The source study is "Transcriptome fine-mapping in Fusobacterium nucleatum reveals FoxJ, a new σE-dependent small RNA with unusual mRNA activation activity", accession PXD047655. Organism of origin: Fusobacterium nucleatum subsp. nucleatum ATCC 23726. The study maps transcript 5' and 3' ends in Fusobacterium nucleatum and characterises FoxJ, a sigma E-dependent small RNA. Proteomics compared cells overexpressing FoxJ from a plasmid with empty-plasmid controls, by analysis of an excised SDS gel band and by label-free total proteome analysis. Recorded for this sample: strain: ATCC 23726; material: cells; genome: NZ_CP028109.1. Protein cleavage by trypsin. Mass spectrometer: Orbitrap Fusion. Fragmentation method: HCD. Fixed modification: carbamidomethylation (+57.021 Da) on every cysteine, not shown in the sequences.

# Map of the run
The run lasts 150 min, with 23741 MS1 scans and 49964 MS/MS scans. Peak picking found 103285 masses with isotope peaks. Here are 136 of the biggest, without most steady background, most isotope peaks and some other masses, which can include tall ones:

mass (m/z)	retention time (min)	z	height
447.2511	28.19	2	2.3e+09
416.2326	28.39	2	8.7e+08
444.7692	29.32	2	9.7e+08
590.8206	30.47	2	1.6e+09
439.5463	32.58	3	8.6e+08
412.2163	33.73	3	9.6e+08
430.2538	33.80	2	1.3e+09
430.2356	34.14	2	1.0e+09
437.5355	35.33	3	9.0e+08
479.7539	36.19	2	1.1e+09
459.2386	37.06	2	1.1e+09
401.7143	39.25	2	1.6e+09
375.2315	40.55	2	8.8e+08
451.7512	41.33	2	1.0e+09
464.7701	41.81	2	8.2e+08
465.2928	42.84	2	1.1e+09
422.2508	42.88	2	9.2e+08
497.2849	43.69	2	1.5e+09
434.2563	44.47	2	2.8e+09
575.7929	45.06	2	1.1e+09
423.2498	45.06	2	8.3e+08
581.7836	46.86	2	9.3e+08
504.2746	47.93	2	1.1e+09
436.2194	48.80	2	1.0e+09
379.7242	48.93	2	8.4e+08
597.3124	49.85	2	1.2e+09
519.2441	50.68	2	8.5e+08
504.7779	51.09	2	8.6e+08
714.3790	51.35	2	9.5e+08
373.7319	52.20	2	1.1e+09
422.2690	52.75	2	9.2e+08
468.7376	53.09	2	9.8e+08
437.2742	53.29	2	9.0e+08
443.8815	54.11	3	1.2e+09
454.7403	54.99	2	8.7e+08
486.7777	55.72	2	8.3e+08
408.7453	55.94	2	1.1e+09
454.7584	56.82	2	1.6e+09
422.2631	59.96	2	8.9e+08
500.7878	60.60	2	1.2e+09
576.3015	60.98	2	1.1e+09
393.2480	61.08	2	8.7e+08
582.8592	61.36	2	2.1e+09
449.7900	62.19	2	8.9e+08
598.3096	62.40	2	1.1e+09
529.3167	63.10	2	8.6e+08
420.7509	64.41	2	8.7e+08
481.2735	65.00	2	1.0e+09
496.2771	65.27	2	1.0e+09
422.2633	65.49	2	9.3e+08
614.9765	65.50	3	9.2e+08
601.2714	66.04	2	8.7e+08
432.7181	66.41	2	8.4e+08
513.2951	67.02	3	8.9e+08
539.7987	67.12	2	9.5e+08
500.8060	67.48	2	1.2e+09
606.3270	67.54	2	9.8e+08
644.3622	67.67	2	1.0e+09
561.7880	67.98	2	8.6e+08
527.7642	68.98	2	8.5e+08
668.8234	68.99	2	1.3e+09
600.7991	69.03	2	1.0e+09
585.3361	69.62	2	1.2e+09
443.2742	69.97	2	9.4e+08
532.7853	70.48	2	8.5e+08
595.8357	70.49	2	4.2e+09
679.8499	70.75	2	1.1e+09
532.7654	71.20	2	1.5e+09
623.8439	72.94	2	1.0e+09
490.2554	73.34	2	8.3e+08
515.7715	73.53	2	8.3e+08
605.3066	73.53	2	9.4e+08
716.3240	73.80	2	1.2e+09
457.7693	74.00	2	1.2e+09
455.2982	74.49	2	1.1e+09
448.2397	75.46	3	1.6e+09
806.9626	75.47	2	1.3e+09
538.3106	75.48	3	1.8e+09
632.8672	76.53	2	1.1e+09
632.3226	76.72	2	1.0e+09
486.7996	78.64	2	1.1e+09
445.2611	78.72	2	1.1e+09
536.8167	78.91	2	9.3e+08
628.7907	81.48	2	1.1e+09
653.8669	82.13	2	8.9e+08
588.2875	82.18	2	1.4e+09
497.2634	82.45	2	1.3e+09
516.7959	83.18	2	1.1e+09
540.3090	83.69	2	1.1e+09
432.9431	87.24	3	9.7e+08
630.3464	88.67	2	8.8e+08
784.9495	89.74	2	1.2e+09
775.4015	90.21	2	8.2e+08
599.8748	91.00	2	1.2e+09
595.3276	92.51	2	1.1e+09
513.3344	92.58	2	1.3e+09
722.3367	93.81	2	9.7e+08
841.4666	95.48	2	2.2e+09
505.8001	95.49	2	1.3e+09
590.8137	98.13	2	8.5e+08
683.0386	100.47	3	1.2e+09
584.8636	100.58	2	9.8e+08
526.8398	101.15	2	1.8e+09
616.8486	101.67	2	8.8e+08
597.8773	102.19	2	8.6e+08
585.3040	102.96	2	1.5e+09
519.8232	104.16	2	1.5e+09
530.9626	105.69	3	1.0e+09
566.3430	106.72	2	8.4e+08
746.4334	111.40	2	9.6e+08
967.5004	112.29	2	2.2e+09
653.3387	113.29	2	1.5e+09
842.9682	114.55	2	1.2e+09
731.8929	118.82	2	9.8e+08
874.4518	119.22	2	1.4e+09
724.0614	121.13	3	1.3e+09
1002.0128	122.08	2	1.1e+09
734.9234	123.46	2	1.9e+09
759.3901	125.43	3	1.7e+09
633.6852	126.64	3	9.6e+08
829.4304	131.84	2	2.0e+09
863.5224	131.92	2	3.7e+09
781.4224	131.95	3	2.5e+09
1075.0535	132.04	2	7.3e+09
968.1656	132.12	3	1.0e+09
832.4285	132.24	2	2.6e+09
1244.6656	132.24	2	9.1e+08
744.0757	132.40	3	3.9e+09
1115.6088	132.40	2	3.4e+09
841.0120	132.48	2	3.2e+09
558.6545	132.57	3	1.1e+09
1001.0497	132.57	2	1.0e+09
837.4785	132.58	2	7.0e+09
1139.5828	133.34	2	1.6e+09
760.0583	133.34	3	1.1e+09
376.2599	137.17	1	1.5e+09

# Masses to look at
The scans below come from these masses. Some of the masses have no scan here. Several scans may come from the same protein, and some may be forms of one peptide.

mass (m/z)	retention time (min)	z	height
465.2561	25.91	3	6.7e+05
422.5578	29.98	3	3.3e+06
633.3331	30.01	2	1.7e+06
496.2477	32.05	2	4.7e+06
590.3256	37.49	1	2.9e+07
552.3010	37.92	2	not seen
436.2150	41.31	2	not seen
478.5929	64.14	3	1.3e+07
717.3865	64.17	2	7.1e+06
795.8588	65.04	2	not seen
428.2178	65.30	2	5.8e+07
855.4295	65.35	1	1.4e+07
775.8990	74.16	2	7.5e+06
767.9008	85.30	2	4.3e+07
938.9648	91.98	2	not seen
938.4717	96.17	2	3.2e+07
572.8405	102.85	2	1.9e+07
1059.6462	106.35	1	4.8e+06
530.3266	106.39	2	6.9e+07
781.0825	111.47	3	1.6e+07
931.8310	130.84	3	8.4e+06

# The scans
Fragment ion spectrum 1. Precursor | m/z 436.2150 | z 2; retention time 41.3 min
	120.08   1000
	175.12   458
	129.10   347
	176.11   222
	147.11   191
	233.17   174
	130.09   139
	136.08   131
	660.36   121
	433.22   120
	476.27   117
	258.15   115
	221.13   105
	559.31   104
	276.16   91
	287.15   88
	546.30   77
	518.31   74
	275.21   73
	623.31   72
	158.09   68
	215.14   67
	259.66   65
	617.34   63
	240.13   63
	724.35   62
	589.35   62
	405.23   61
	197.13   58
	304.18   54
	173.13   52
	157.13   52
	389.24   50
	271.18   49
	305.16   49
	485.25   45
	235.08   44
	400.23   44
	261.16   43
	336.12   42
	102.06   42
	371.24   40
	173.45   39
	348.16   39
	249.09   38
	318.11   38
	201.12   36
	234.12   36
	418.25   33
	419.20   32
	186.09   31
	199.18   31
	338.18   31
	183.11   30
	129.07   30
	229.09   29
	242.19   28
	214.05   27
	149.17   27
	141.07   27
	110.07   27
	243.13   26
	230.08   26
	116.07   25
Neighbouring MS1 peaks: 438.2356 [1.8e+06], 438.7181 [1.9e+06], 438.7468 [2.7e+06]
Fragment assignments: immonium F = 120.08 | y1-18 = 129.10 | y1 = 147.11 | y1-17 = 130.09 | y6-64 = 660.36 | y4 = 476.27 | y2-18 = 258.15 | a2 = 221.13 | y5-64 = 559.31 | y2 = 276.16 | y5 = 623.31 | y6 = 724.35 | y3 = 389.24 | int(TM[Oxidation]S) = 336.12 | immonium E = 102.06 | int(M[Oxidation]SL) = 348.16 | int(TM[Oxidation]S-18) = 318.11
Suggested sequence: FTM[Oxidation]SLEK
ID confidence: 99%

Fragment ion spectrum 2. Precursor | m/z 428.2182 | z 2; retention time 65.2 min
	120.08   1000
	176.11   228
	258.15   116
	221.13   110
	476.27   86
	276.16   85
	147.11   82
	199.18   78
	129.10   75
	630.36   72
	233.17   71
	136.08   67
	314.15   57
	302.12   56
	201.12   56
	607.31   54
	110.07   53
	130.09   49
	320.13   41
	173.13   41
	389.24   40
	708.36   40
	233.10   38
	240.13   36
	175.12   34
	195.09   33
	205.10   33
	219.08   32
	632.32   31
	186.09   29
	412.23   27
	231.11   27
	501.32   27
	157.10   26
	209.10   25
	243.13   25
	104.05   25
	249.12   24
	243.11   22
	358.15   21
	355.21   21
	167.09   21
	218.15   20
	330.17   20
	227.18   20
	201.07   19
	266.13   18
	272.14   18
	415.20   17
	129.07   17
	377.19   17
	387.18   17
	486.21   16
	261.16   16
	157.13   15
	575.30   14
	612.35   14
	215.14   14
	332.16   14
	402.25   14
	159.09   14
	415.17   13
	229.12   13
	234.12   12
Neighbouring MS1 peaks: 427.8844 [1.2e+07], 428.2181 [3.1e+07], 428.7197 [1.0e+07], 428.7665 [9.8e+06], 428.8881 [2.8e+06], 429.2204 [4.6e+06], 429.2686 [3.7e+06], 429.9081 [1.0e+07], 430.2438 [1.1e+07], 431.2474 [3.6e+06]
Against scan 1, the neutral mass is about 15.99 Da lighter. Recurring here: that scan's y1, y2, y3 and y4. Moved by the same mass: that scan's y5 to 607.31, y6 to 708.36.
Fragment assignments: immonium F = 120.08 | y2-18 = 258.15 | a2 = 221.13 | y4 = 476.27 | y2 = 276.16 | y1 = 147.11 | y1-18 = 129.10 | int(MSL-18) = 314.15 | int(TMS-18) = 302.12 | int(SL) = 201.12 | y5 = 607.31 | y1-17 = 130.09 | int(TMS) = 320.13 | int(SL-28) = 173.13 | y3 = 389.24 | y6 = 708.36 | int(TM) = 233.10 | int(TM-28) = 205.10 | int(MS) = 219.08 | b2-18 = 231.11 | int(LE) = 243.13 | immonium M = 104.05 | b2 = 249.12 | int(SLE) = 330.17 | int(MS-18) = 201.07 | int(LE-28) = 215.14 | int(MSL) = 332.16
Suggested sequence: FTMSLEK
ID confidence: 99%
Likely co-fragmented peptide: FLAGNFGYGHAK [z=3] - y2 = 218.15 | b2 = 261.16 | y3 = 355.21 | y4 = 412.23 | y5 = 575.30 | y6 = 632.32

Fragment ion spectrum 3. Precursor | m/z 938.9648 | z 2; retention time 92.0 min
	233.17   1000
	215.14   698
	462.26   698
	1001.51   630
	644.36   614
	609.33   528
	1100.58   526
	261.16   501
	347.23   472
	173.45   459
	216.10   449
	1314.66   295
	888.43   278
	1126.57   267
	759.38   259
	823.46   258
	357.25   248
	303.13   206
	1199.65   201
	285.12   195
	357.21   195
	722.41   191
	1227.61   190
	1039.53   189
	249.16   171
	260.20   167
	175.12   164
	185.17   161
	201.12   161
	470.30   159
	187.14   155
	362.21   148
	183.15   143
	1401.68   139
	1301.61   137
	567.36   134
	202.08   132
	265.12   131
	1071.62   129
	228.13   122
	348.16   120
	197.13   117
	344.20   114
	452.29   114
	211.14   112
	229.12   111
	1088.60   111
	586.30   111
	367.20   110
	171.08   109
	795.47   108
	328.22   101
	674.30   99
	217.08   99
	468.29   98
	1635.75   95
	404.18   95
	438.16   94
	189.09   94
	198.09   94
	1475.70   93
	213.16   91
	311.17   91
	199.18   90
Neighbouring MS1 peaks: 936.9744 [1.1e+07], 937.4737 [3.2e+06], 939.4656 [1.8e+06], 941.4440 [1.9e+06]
Fragment assignments: a2 = 233.17 | y4 = 462.26 | y5 = 609.33 | b2 = 261.16 | y3 = 347.23 | y10 = 1126.57 | y7 = 823.46 | int(TNS) = 303.13 | int(TNS-18) = 285.12 | y6 = 722.41 | y11 = 1227.61 | y9 = 1039.53 | y2 = 260.20 | b3 = 362.21 | y13 = 1401.68 | b3-18 = 344.20
Suggested sequence: FLTNSSTSTDTLFN[Deamidated]SIK
ID confidence: 99%

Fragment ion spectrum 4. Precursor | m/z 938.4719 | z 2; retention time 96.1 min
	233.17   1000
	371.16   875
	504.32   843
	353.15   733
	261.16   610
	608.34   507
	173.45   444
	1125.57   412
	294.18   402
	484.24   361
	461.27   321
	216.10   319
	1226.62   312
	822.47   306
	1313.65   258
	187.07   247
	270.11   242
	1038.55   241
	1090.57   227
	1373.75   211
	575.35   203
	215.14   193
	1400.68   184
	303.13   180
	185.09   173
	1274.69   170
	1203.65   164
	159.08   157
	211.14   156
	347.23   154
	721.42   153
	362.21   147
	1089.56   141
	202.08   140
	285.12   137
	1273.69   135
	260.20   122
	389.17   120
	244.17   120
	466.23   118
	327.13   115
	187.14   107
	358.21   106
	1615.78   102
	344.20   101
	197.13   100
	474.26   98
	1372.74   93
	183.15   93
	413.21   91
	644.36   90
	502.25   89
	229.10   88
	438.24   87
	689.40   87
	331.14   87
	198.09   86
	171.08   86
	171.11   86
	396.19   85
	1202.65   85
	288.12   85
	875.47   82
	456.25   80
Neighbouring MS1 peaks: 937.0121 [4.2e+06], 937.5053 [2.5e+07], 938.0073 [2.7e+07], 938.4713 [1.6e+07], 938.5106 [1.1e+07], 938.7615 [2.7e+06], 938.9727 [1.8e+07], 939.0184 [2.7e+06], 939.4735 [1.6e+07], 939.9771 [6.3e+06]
Against scan 3, the neutral mass is about 0.99 Da lighter. The peaks in common include that scan's b2, b3, y2 and y3. Moved by the same mass: scan 3's y4 to 461.27, y5 to 608.34, y6 to 721.42, y7 to 822.47, y9 to 1038.55.
Fragment assignments: a2 = 233.17 | b2 = 261.16 | y5 = 608.34 | y10 = 1125.57 | y4 = 461.27 | y11 = 1226.62 | y7 = 822.47 | y12 = 1313.65 | y9 = 1038.55 | y13 = 1400.68 | int(TNS) = 303.13 | y3 = 347.23 | y6 = 721.42 | b3 = 362.21 | int(TNS-18) = 285.12 | y2 = 260.20 | y15 = 1615.78 | b3-18 = 344.20
Suggested sequence: FLTNSSTSTDTLFNSIK
ID confidence: 99%

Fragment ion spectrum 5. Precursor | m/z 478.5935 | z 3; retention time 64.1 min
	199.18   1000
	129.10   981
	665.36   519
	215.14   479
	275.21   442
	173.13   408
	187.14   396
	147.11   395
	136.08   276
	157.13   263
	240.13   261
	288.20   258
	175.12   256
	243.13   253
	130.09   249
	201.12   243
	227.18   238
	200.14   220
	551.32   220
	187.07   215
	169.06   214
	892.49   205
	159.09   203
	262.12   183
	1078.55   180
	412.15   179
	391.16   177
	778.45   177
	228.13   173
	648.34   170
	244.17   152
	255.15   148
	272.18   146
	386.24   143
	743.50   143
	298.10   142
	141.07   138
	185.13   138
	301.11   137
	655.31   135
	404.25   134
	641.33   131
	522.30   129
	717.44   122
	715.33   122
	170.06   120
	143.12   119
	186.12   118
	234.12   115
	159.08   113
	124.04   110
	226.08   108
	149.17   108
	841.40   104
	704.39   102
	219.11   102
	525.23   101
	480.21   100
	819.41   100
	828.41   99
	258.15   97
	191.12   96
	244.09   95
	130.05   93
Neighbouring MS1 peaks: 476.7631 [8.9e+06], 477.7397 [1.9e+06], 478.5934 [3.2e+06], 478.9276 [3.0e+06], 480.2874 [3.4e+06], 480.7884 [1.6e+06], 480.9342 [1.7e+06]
Fragment assignments: a2 = 199.18 | y1-18 = 129.10 | y5 = 665.36 | y2 = 275.21 | y1 = 147.11 | y1-17 = 130.09 | b2 = 227.18 | y4 = 551.32 | y7 = 892.49 | y9 = 1078.55 | int(NFE) = 391.16 | y6 = 778.45 | y5-17 = 648.34 | y3-18 = 386.24 | int(GEN) = 301.11 | y3 = 404.25
Suggested sequence: LLEGENINFEKK
ID confidence: 99%

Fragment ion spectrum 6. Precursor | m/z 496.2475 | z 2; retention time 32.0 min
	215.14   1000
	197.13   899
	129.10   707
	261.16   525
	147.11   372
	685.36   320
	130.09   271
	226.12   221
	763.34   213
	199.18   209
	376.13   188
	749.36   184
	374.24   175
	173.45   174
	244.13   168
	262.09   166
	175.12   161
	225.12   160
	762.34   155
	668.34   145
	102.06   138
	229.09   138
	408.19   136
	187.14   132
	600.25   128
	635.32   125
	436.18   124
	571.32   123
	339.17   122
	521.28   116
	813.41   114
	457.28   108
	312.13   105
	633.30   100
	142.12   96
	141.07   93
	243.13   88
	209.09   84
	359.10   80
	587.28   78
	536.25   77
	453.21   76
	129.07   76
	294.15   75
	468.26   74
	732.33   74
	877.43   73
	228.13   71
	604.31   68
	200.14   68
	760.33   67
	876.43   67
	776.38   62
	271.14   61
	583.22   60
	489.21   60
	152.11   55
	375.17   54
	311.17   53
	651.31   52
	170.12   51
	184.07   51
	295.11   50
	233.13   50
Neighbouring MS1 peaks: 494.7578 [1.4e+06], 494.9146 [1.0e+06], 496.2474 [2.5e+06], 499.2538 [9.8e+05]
Fragment assignments: a2 = 215.14 | y1-18 = 129.10 | y2 = 261.16 | y1 = 147.11 | y6-64 = 685.36 | y1-17 = 130.09 | int(NNM[Oxidation]) = 376.13 | y6 = 749.36 | y3 = 374.24 | y2-17 = 244.13 | b2-18 = 225.12 | a1 = 102.06 | b5-18 = 600.25 | y5 = 635.32 | y5-64 = 571.32 | b3-18 = 339.17 | y4 = 521.28 | y4-64 = 457.28 | b2 = 243.13 | b4-18 = 453.21 | y6-17 = 732.33 | int(LNNM[Oxidation]) = 489.21 | int(NM[Oxidation]I) = 375.17
Suggested sequence: ELNNM[Oxidation]INK
ID confidence: 99%

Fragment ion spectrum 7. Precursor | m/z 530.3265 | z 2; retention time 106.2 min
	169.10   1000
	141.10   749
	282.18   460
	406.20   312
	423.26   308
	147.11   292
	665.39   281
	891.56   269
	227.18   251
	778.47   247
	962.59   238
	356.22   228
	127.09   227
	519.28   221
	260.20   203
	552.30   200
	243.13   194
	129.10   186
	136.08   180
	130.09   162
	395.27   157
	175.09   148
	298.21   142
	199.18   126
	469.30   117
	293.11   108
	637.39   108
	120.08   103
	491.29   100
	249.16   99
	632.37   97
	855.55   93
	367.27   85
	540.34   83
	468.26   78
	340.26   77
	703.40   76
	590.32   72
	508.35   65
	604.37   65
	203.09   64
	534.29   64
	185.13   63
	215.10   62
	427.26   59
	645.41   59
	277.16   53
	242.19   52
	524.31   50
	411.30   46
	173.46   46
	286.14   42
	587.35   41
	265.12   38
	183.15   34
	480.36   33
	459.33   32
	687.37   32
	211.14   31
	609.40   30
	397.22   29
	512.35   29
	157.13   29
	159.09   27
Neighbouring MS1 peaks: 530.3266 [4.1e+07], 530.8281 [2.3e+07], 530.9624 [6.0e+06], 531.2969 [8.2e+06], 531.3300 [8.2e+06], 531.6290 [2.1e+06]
Fragment assignments: b2 = 169.10 | a2 = 141.10 | b3 = 282.18 | int(LEY) = 406.20 | y3 = 423.26 | y1 = 147.11 | y5 = 665.39 | y7 = 891.56 | int(LL) = 227.18 | y6 = 778.47 | y8 = 962.59 | int(LLE) = 356.22 | int(LLEY) = 519.28 | y2 = 260.20 | y4 = 552.30 | int(LE) = 243.13 | y1-18 = 129.10 | immonium Y = 136.08 | y1-17 = 130.09 | b4 = 395.27 | int(ALL) = 298.21 | int(LL-28) = 199.18 | int(LLLE) = 469.30 | int(EY) = 293.11 | b6 = 637.39 | int(YI-28) = 249.16 | a4 = 367.27 | int(LLL) = 340.26 | b5 = 508.35 | y4-18 = 534.29 | int(AL) = 185.13 | int(YI) = 277.16 | y2-18 = 242.19 | int(ALLL) = 411.30 | int(EY-28) = 265.12 | a5 = 480.36 | a6 = 609.40 | int(AL-28) = 157.13
Suggested sequence: PALLLEYIK
ID confidence: 99%

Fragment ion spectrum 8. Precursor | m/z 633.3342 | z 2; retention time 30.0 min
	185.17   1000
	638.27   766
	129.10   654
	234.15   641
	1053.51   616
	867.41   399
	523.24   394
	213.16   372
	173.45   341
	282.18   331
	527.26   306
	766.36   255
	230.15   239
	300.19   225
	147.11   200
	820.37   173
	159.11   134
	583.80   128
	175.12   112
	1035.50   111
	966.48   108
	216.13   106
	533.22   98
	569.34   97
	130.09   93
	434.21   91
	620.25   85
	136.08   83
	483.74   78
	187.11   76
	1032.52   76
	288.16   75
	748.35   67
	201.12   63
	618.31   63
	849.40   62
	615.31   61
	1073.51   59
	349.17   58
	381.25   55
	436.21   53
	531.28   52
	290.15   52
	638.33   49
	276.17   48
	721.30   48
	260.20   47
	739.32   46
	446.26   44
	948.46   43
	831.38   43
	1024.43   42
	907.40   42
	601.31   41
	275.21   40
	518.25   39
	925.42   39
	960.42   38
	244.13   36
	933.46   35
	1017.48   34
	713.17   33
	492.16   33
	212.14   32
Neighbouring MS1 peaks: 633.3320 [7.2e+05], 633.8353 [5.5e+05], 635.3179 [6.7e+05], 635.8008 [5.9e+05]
Fragment assignments: a2 = 185.17 | y6 = 638.27 | y1-18 = 129.10 | y2 = 234.15 | y10 = 1053.51 | y8 = 867.41 | y5 = 523.24 | b2 = 213.16 | b3-18 = 282.18 | y10^2 = 527.26 | y7 = 766.36 | int(TK) = 230.15 | b3 = 300.19 | y1 = 147.11 | int(SV-28) = 159.11 | y11^2 = 583.80 | y10-18 = 1035.50 | y9 = 966.48 | y2-18 = 216.13 | y1-17 = 130.09 | y8^2 = 434.21 | y6-18 = 620.25 | y9^2 = 483.74 | int(SV) = 187.11 | b10 = 1032.52 | int(SVT) = 288.16 | y7-18 = 748.35 | int(IS) = 201.12 | y8-18 = 849.40 | y3 = 349.17 | b4-18 = 381.25 | y4 = 436.21 | y9-18 = 948.46 | y10-18^2 = 518.25 | int(KN[Deamidated]) = 244.13 | int(TK-18) = 212.14
Suggested sequence: VISVTKN[Deamidated]SSDSK
ID confidence: 99%

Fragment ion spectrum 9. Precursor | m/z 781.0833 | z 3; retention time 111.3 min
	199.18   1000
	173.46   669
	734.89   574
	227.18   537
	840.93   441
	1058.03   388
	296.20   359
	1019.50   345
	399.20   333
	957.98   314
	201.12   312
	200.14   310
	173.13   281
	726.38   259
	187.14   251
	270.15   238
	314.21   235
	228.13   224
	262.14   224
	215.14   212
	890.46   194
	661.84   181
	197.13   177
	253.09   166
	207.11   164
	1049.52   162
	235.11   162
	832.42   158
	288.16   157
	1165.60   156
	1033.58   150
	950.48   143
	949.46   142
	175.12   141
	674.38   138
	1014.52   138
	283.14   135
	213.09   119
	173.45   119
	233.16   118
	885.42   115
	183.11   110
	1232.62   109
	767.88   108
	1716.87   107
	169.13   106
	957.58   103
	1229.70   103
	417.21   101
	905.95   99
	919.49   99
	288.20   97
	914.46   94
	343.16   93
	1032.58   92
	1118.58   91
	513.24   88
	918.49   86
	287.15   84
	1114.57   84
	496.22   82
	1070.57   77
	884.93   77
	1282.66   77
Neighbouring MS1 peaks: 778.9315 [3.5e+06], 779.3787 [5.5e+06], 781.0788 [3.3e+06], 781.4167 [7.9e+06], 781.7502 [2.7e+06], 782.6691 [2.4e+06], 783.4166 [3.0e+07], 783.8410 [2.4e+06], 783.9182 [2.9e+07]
Fragment assignments: a2 = 199.18 | y12^2 = 734.89 | b2 = 227.18 | y14^2 = 840.93 | y18^2 = 1058.03 | b3-18 = 296.20 | y3 = 399.20 | y16^2 = 957.98 | int(LS) = 201.12 | int(IN-28) = 200.14 | int(LS-28) = 173.13 | y12-17^2 = 726.38 | int(SLS-18) = 270.15 | b3 = 314.21 | int(IN) = 228.13 | y2 = 262.14 | int(HD) = 253.09 | int(SF-28) = 207.11 | y18-17^2 = 1049.52 | int(SF) = 235.11 | y14-17^2 = 832.42 | int(SLS) = 288.16 | y10 = 1165.60 | y16-17^2 = 949.46 | y17^2 = 1014.52 | int(PD) = 213.09 | int(LS-18) = 183.11 | y15-17^2 = 905.95 | y15^2 = 914.46 | y4 = 513.24 | y4-17 = 496.22
Suggested sequence: LLSLSFPDFRPLINNTNHDK
ID confidence: 99%

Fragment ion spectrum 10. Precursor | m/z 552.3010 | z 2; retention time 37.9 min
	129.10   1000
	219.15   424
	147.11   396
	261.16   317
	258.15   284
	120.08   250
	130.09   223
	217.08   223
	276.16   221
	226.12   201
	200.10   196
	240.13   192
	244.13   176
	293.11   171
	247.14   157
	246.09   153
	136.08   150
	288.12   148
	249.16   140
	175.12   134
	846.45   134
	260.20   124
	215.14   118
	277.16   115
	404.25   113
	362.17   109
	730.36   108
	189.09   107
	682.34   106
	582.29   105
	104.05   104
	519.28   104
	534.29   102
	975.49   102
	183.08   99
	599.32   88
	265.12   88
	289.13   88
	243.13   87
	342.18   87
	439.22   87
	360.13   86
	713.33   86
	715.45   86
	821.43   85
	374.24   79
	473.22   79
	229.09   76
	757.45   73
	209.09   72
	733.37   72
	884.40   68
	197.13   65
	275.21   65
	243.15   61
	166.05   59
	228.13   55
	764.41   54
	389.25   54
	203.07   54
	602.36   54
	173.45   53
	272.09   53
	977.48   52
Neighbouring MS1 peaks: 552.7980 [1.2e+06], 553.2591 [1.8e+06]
Relative to scan 6, this peptide measures about 112.11 Da heavier. Shared peaks include that scan's y1, y2 and y3.
Fragment assignments: y1-18 = 129.10 | y1 = 147.11 | y2 = 261.16 | b2 = 258.15 | y1-17 = 130.09 | b2-18 = 240.13 | y2-17 = 244.13 | y7 = 846.45 | b6 = 730.36 | b5-17 = 582.29 | immonium M = 104.05 | y8 = 975.49 | b5 = 599.32 | int(LNN) = 342.18 | int(NNM) = 360.13 | b6-17 = 713.33 | y3 = 374.24 | int(LNNM) = 473.22 | y6 = 733.37 | y2-18 = 243.15
Suggested sequence: KELNNMINK
ID confidence: 90%

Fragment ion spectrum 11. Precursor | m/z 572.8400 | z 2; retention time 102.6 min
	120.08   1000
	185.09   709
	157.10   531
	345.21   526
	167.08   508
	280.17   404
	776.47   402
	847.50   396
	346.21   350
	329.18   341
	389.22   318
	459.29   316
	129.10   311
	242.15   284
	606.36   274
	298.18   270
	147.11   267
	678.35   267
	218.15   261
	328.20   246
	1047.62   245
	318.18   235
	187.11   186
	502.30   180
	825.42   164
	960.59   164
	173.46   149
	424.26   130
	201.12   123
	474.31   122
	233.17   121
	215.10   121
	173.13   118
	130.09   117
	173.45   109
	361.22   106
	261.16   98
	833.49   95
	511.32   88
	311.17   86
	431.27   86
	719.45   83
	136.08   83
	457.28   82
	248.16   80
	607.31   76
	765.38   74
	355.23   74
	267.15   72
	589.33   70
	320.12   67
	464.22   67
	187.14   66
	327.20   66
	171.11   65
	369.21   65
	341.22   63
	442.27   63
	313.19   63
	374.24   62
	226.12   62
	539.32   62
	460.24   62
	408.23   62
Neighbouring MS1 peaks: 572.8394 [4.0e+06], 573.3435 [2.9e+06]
Fragment assignments: immonium F = 120.08 | b2 = 185.09 | a2 = 157.10 | b2-18 = 167.08 | b3-18 = 280.17 | y7 = 776.47 | y8 = 847.50 | y3 = 346.21 | y3-17 = 329.18 | int(FIQ) = 389.22 | y4 = 459.29 | y1-18 = 129.10 | int(IQ) = 242.15 | y5 = 606.36 | b3 = 298.18 | y1 = 147.11 | y2 = 218.15 | y3-18 = 328.20 | y10 = 1047.62 | int(GLF) = 318.18 | int(LFIQ) = 502.30 | y9 = 960.59 | y8^2 = 424.26 | y2-17 = 201.12 | int(LF-28) = 233.17 | y1-17 = 130.09 | int(LF) = 261.16 | a6 = 511.32 | int(GLFI) = 431.27 | y6 = 719.45 | int(LAGL) = 355.23 | y5-17 = 589.33 | int(GL) = 171.11 | b4 = 369.21 | a4 = 341.22 | y4-17 = 442.27 | int(IQA) = 313.19 | int(LFI) = 374.24 | b6 = 539.32 | b5-18 = 408.23
Suggested sequence: PSLAGLFIQAK
ID confidence: 99%

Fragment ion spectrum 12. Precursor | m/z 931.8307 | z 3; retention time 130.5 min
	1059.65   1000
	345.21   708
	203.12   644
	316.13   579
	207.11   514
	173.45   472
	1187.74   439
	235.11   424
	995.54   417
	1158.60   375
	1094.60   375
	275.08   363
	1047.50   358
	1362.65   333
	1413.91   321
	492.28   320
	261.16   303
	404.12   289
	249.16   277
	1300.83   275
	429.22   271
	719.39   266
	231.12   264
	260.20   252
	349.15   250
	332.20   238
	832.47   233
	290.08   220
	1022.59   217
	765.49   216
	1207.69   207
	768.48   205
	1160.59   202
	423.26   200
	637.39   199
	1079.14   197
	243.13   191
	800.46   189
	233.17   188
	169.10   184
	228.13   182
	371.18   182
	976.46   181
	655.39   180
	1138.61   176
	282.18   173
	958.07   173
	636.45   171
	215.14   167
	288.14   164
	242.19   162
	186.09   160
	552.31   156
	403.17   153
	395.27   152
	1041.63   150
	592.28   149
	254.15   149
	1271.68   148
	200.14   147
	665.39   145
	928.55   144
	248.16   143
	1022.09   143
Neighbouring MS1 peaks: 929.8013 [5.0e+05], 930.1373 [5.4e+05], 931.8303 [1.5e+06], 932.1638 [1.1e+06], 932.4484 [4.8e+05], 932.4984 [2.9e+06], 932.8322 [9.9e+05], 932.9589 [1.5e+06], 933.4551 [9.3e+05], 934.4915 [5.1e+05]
Against scan 7, this peptide measures about 1733.83 Da heavier. The peaks in common include scan 7's y2, y3, y4 and y5.
Fragment assignments: y9 = 1059.65 | a2 = 207.11 | y10 = 1187.74 | b2 = 235.11 | y12 = 1413.91 | int(NCE) = 404.12 | y11 = 1300.83 | y2 = 260.20 | b3 = 349.15 | y18^2+i = 1022.59 | y3 = 423.26 | int(PALLLE) = 637.39 | int(PAL) = 282.18 | y2-18 = 242.19 | y4 = 552.31 | int(CEI) = 403.17 | int(PALL) = 395.27 | y9-18 = 1041.63 | y22-17^2 = 1271.68 | y5 = 665.39 | y18^2 = 1022.09
Suggested sequence: YANCEIESEGQVLIKPALLLEYIK
ID confidence: 90%

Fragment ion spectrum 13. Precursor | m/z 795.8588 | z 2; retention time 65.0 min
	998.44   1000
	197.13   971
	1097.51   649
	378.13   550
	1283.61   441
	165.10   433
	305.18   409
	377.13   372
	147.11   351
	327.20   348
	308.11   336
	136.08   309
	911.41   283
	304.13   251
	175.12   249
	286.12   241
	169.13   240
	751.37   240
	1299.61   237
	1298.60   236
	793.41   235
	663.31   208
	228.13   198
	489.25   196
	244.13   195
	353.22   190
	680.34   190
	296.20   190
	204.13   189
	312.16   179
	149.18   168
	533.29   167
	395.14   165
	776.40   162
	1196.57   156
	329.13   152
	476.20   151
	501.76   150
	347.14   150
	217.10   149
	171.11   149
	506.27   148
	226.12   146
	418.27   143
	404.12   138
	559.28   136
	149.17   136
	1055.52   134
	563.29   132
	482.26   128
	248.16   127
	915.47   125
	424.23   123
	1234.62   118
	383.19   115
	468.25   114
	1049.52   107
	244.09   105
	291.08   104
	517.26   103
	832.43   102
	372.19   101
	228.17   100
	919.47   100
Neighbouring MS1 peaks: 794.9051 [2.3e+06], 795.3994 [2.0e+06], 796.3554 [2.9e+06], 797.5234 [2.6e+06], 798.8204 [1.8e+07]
Fragment assignments: y9 = 998.44 | y10 = 1097.51 | y12 = 1283.61 | b3-18 = 377.13 | b2 = 308.11 | immonium Y = 136.08 | y8 = 911.41 | y1 = 175.12 | y7 = 751.37 | y6-17 = 663.31 | y4-17 = 489.25 | y6 = 680.34 | b3 = 395.14 | y11 = 1196.57 | int(CSV-18) = 329.13 | b4-18 = 476.20 | int(CSV) = 347.14 | y4 = 506.27
Suggested sequence: FCSVVSCASSPYAR
ID confidence: 99%

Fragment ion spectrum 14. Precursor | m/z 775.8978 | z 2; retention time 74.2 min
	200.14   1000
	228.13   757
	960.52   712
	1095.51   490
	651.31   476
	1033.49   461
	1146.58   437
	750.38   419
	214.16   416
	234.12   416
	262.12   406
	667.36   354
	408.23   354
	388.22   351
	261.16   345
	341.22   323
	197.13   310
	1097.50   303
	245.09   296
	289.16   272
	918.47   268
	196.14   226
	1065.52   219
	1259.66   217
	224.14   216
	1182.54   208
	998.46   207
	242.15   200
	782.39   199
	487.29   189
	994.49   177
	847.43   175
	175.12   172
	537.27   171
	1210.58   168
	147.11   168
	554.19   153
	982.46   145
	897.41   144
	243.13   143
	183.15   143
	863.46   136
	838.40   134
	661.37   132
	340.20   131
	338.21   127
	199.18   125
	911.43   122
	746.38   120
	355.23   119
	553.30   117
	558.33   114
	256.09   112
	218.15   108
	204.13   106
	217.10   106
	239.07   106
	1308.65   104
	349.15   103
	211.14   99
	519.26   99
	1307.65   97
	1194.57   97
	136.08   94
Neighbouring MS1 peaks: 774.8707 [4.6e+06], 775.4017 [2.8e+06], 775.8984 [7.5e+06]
Fragment assignments: a2 = 200.14 | b2 = 228.13 | y10-64 = 1033.49 | y11-64 = 1146.58 | b3 = 341.22 | y10 = 1097.50 | y9-64 = 918.47 | y12-64 = 1259.66 | y8-64 = 847.43 | y1 = 175.12 | y11 = 1210.58 | y9 = 982.46 | y8 = 911.43 | y7-64 = 746.38
Suggested sequence: NIIIDATNSSSM[Oxidation]LR
ID confidence: 90%
Likely co-fragmented peptide: EGSSNNPIVNEFGGK [z=2] - y1 = 147.11 | y2 = 204.13 | y3 = 261.16 | y4 = 408.23 | y5 = 537.27 | y6 = 651.31 | y7 = 750.38 | y8 = 863.46 | y9 = 960.52

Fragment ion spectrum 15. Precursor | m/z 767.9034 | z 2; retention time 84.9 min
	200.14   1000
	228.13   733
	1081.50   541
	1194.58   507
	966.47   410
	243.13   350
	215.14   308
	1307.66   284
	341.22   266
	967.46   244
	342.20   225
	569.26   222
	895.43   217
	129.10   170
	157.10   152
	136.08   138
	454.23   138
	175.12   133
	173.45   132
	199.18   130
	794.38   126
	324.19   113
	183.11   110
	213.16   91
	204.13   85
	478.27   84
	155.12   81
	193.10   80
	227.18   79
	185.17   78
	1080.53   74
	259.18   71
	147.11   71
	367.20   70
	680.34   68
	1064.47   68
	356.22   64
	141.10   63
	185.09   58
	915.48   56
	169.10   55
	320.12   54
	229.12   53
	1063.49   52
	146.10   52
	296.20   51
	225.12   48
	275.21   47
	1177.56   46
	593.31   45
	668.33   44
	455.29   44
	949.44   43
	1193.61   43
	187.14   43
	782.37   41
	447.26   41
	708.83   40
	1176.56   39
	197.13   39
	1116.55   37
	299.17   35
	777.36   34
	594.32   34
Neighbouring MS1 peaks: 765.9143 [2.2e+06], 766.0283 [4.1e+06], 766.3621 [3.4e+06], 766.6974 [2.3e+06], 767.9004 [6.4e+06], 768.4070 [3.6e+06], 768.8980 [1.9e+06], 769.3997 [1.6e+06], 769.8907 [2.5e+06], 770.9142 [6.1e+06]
Compared with scan 14, the neutral mass is about 15.99 Da lighter. The peaks in common include scan 14's b2, b3 and y1. Moved by the same mass: scan 14's y8 to 895.43, y9 to 966.47, y10 to 1081.50, y11 to 1194.58.
Fragment assignments: a2 = 200.14 | b2 = 228.13 | y10 = 1081.50 | y11 = 1194.58 | y9 = 966.47 | y12 = 1307.66 | b3 = 341.22 | y8 = 895.43 | y1 = 175.12 | int(II-28) = 199.18 | y7 = 794.38 | b3-17 = 324.19 | int(II) = 227.18 | y6 = 680.34 | y10-17 = 1064.47 | int(ID) = 229.12 | y10-18 = 1063.49 | y11-17 = 1177.56 | y5 = 593.31 | y9-17 = 949.44 | y11-18 = 1176.56 | b11 = 1116.55 | y7-17 = 777.36
Suggested sequence: NIIIDATNSSSMLR
ID confidence: 90%
Likely co-fragmented peptide: EIVLLGQNVNSYGK [z=2] - y1 = 147.11 | y2 = 204.13 | b2 = 243.13 | b3 = 342.20 | y3 = 367.20 | y4 = 454.23 | b4 = 455.29

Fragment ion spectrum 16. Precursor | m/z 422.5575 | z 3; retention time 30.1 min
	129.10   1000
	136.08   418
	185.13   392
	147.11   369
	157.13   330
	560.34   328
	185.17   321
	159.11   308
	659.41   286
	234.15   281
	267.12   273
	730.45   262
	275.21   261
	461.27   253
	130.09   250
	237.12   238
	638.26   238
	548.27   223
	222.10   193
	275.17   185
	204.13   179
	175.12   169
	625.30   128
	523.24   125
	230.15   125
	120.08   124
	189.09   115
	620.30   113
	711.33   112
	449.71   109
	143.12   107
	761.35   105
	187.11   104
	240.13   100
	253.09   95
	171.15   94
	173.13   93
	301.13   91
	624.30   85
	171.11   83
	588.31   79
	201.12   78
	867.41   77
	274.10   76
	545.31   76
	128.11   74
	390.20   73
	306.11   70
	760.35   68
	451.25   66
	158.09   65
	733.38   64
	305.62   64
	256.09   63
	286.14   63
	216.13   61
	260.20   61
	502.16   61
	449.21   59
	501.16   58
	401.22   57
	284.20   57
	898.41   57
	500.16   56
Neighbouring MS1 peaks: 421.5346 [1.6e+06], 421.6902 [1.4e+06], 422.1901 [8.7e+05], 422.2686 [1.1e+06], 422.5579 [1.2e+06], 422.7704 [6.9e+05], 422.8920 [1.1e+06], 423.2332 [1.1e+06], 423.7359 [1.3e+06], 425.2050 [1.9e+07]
Same neutral mass as scan 8, at another charge and at about the same time. The peaks in common include scan 8's y1, y2, y5, y6 and y8.
Fragment assignments: y1-18 = 129.10 | y1 = 147.11 | a2 = 185.17 | y2 = 234.15 | y1-17 = 130.09 | y6 = 638.26 | y5 = 523.24 | y8 = 867.41 | y2-18 = 216.13
Suggested sequence: VISVTKN[Deamidated]SSDSK
ID confidence: 85%

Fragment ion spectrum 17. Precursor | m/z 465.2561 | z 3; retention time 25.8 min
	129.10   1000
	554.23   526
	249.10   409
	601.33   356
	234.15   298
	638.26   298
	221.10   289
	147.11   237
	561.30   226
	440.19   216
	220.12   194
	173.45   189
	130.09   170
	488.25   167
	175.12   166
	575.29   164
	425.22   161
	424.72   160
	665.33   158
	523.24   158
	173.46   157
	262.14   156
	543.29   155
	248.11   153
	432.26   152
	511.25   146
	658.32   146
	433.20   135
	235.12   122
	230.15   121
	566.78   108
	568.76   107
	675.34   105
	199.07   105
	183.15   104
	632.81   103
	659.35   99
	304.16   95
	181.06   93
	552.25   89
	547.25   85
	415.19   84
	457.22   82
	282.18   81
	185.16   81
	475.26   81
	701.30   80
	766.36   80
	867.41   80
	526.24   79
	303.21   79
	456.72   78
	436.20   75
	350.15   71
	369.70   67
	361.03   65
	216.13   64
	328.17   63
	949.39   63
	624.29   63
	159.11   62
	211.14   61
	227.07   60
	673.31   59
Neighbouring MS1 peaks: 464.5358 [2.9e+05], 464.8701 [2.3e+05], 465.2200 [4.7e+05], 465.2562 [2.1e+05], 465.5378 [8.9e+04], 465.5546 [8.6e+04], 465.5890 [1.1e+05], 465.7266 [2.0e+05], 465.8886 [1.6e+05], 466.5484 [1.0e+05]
Against scan 8, this peptide measures about 128.09 Da heavier. The peaks in common include that scan's y1, y2, y4, y5, y6, y7 and y8.
Fragment assignments: y1-18 = 129.10 | y2 = 234.15 | y6 = 638.26 | y1 = 147.11 | y1-17 = 130.09 | y5 = 523.24 | y7 = 766.36 | y8 = 867.41 | y4 = 436.20 | y2-18 = 216.13 | b2-17 = 211.14
Suggested sequence: KVISVTKN[Deamidated]SSDSK
ID confidence: 99%

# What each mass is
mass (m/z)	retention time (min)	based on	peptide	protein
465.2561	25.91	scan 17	KVISVTKN[Deamidated]SSDSK	dnaN
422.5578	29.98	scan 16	VISVTKN[Deamidated]SSDSK	dnaN
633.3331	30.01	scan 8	VISVTKN[Deamidated]SSDSK	dnaN
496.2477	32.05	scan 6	ELNNM[Oxidation]INK	dnaN
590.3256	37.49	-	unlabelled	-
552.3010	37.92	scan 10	KELNNMINK	dnaN
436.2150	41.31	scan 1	FTM[Oxidation]SLEK	dnaN
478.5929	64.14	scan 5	LLEGENINFEKK	dnaN
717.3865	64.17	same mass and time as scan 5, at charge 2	LLEGENINFEKK	dnaN
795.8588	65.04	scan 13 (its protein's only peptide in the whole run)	FCSVVSCASSPYAR	cobS (rests on one peptide)
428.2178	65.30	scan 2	FTMSLEK	dnaN
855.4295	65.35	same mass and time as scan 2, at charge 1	FTMSLEK	dnaN
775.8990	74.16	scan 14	NIIIDATNSSSM[Oxidation]LR	dnaN
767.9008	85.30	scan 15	NIIIDATNSSSMLR	dnaN
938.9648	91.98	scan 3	FLTNSSTSTDTLFN[Deamidated]SIK	dnaN
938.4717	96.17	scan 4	FLTNSSTSTDTLFNSIK	dnaN
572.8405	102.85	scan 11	PSLAGLFIQAK	dnaN
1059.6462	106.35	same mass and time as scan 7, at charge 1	PALLLEYIK	dnaN
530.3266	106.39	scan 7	PALLLEYIK	dnaN
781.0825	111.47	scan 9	LLSLSFPDFRPLINNTNHDK	dnaN
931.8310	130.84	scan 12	YANCEIESEGQVLIKPALLLEYIK	dnaN

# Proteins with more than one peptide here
- Scans 1, 2, 3, 4, 5, 6, 7, 8, 9, 10, 11, 12, 14, 15, 16 and 17: 12 peptides of DNA polymerase III, beta subunit (dnaN, D5RAM5). These scans cover residues 28-38, 56-91, 129-135, 138-154, 177-185, 230-249, 264-276 and 331-344 of its 364 residues.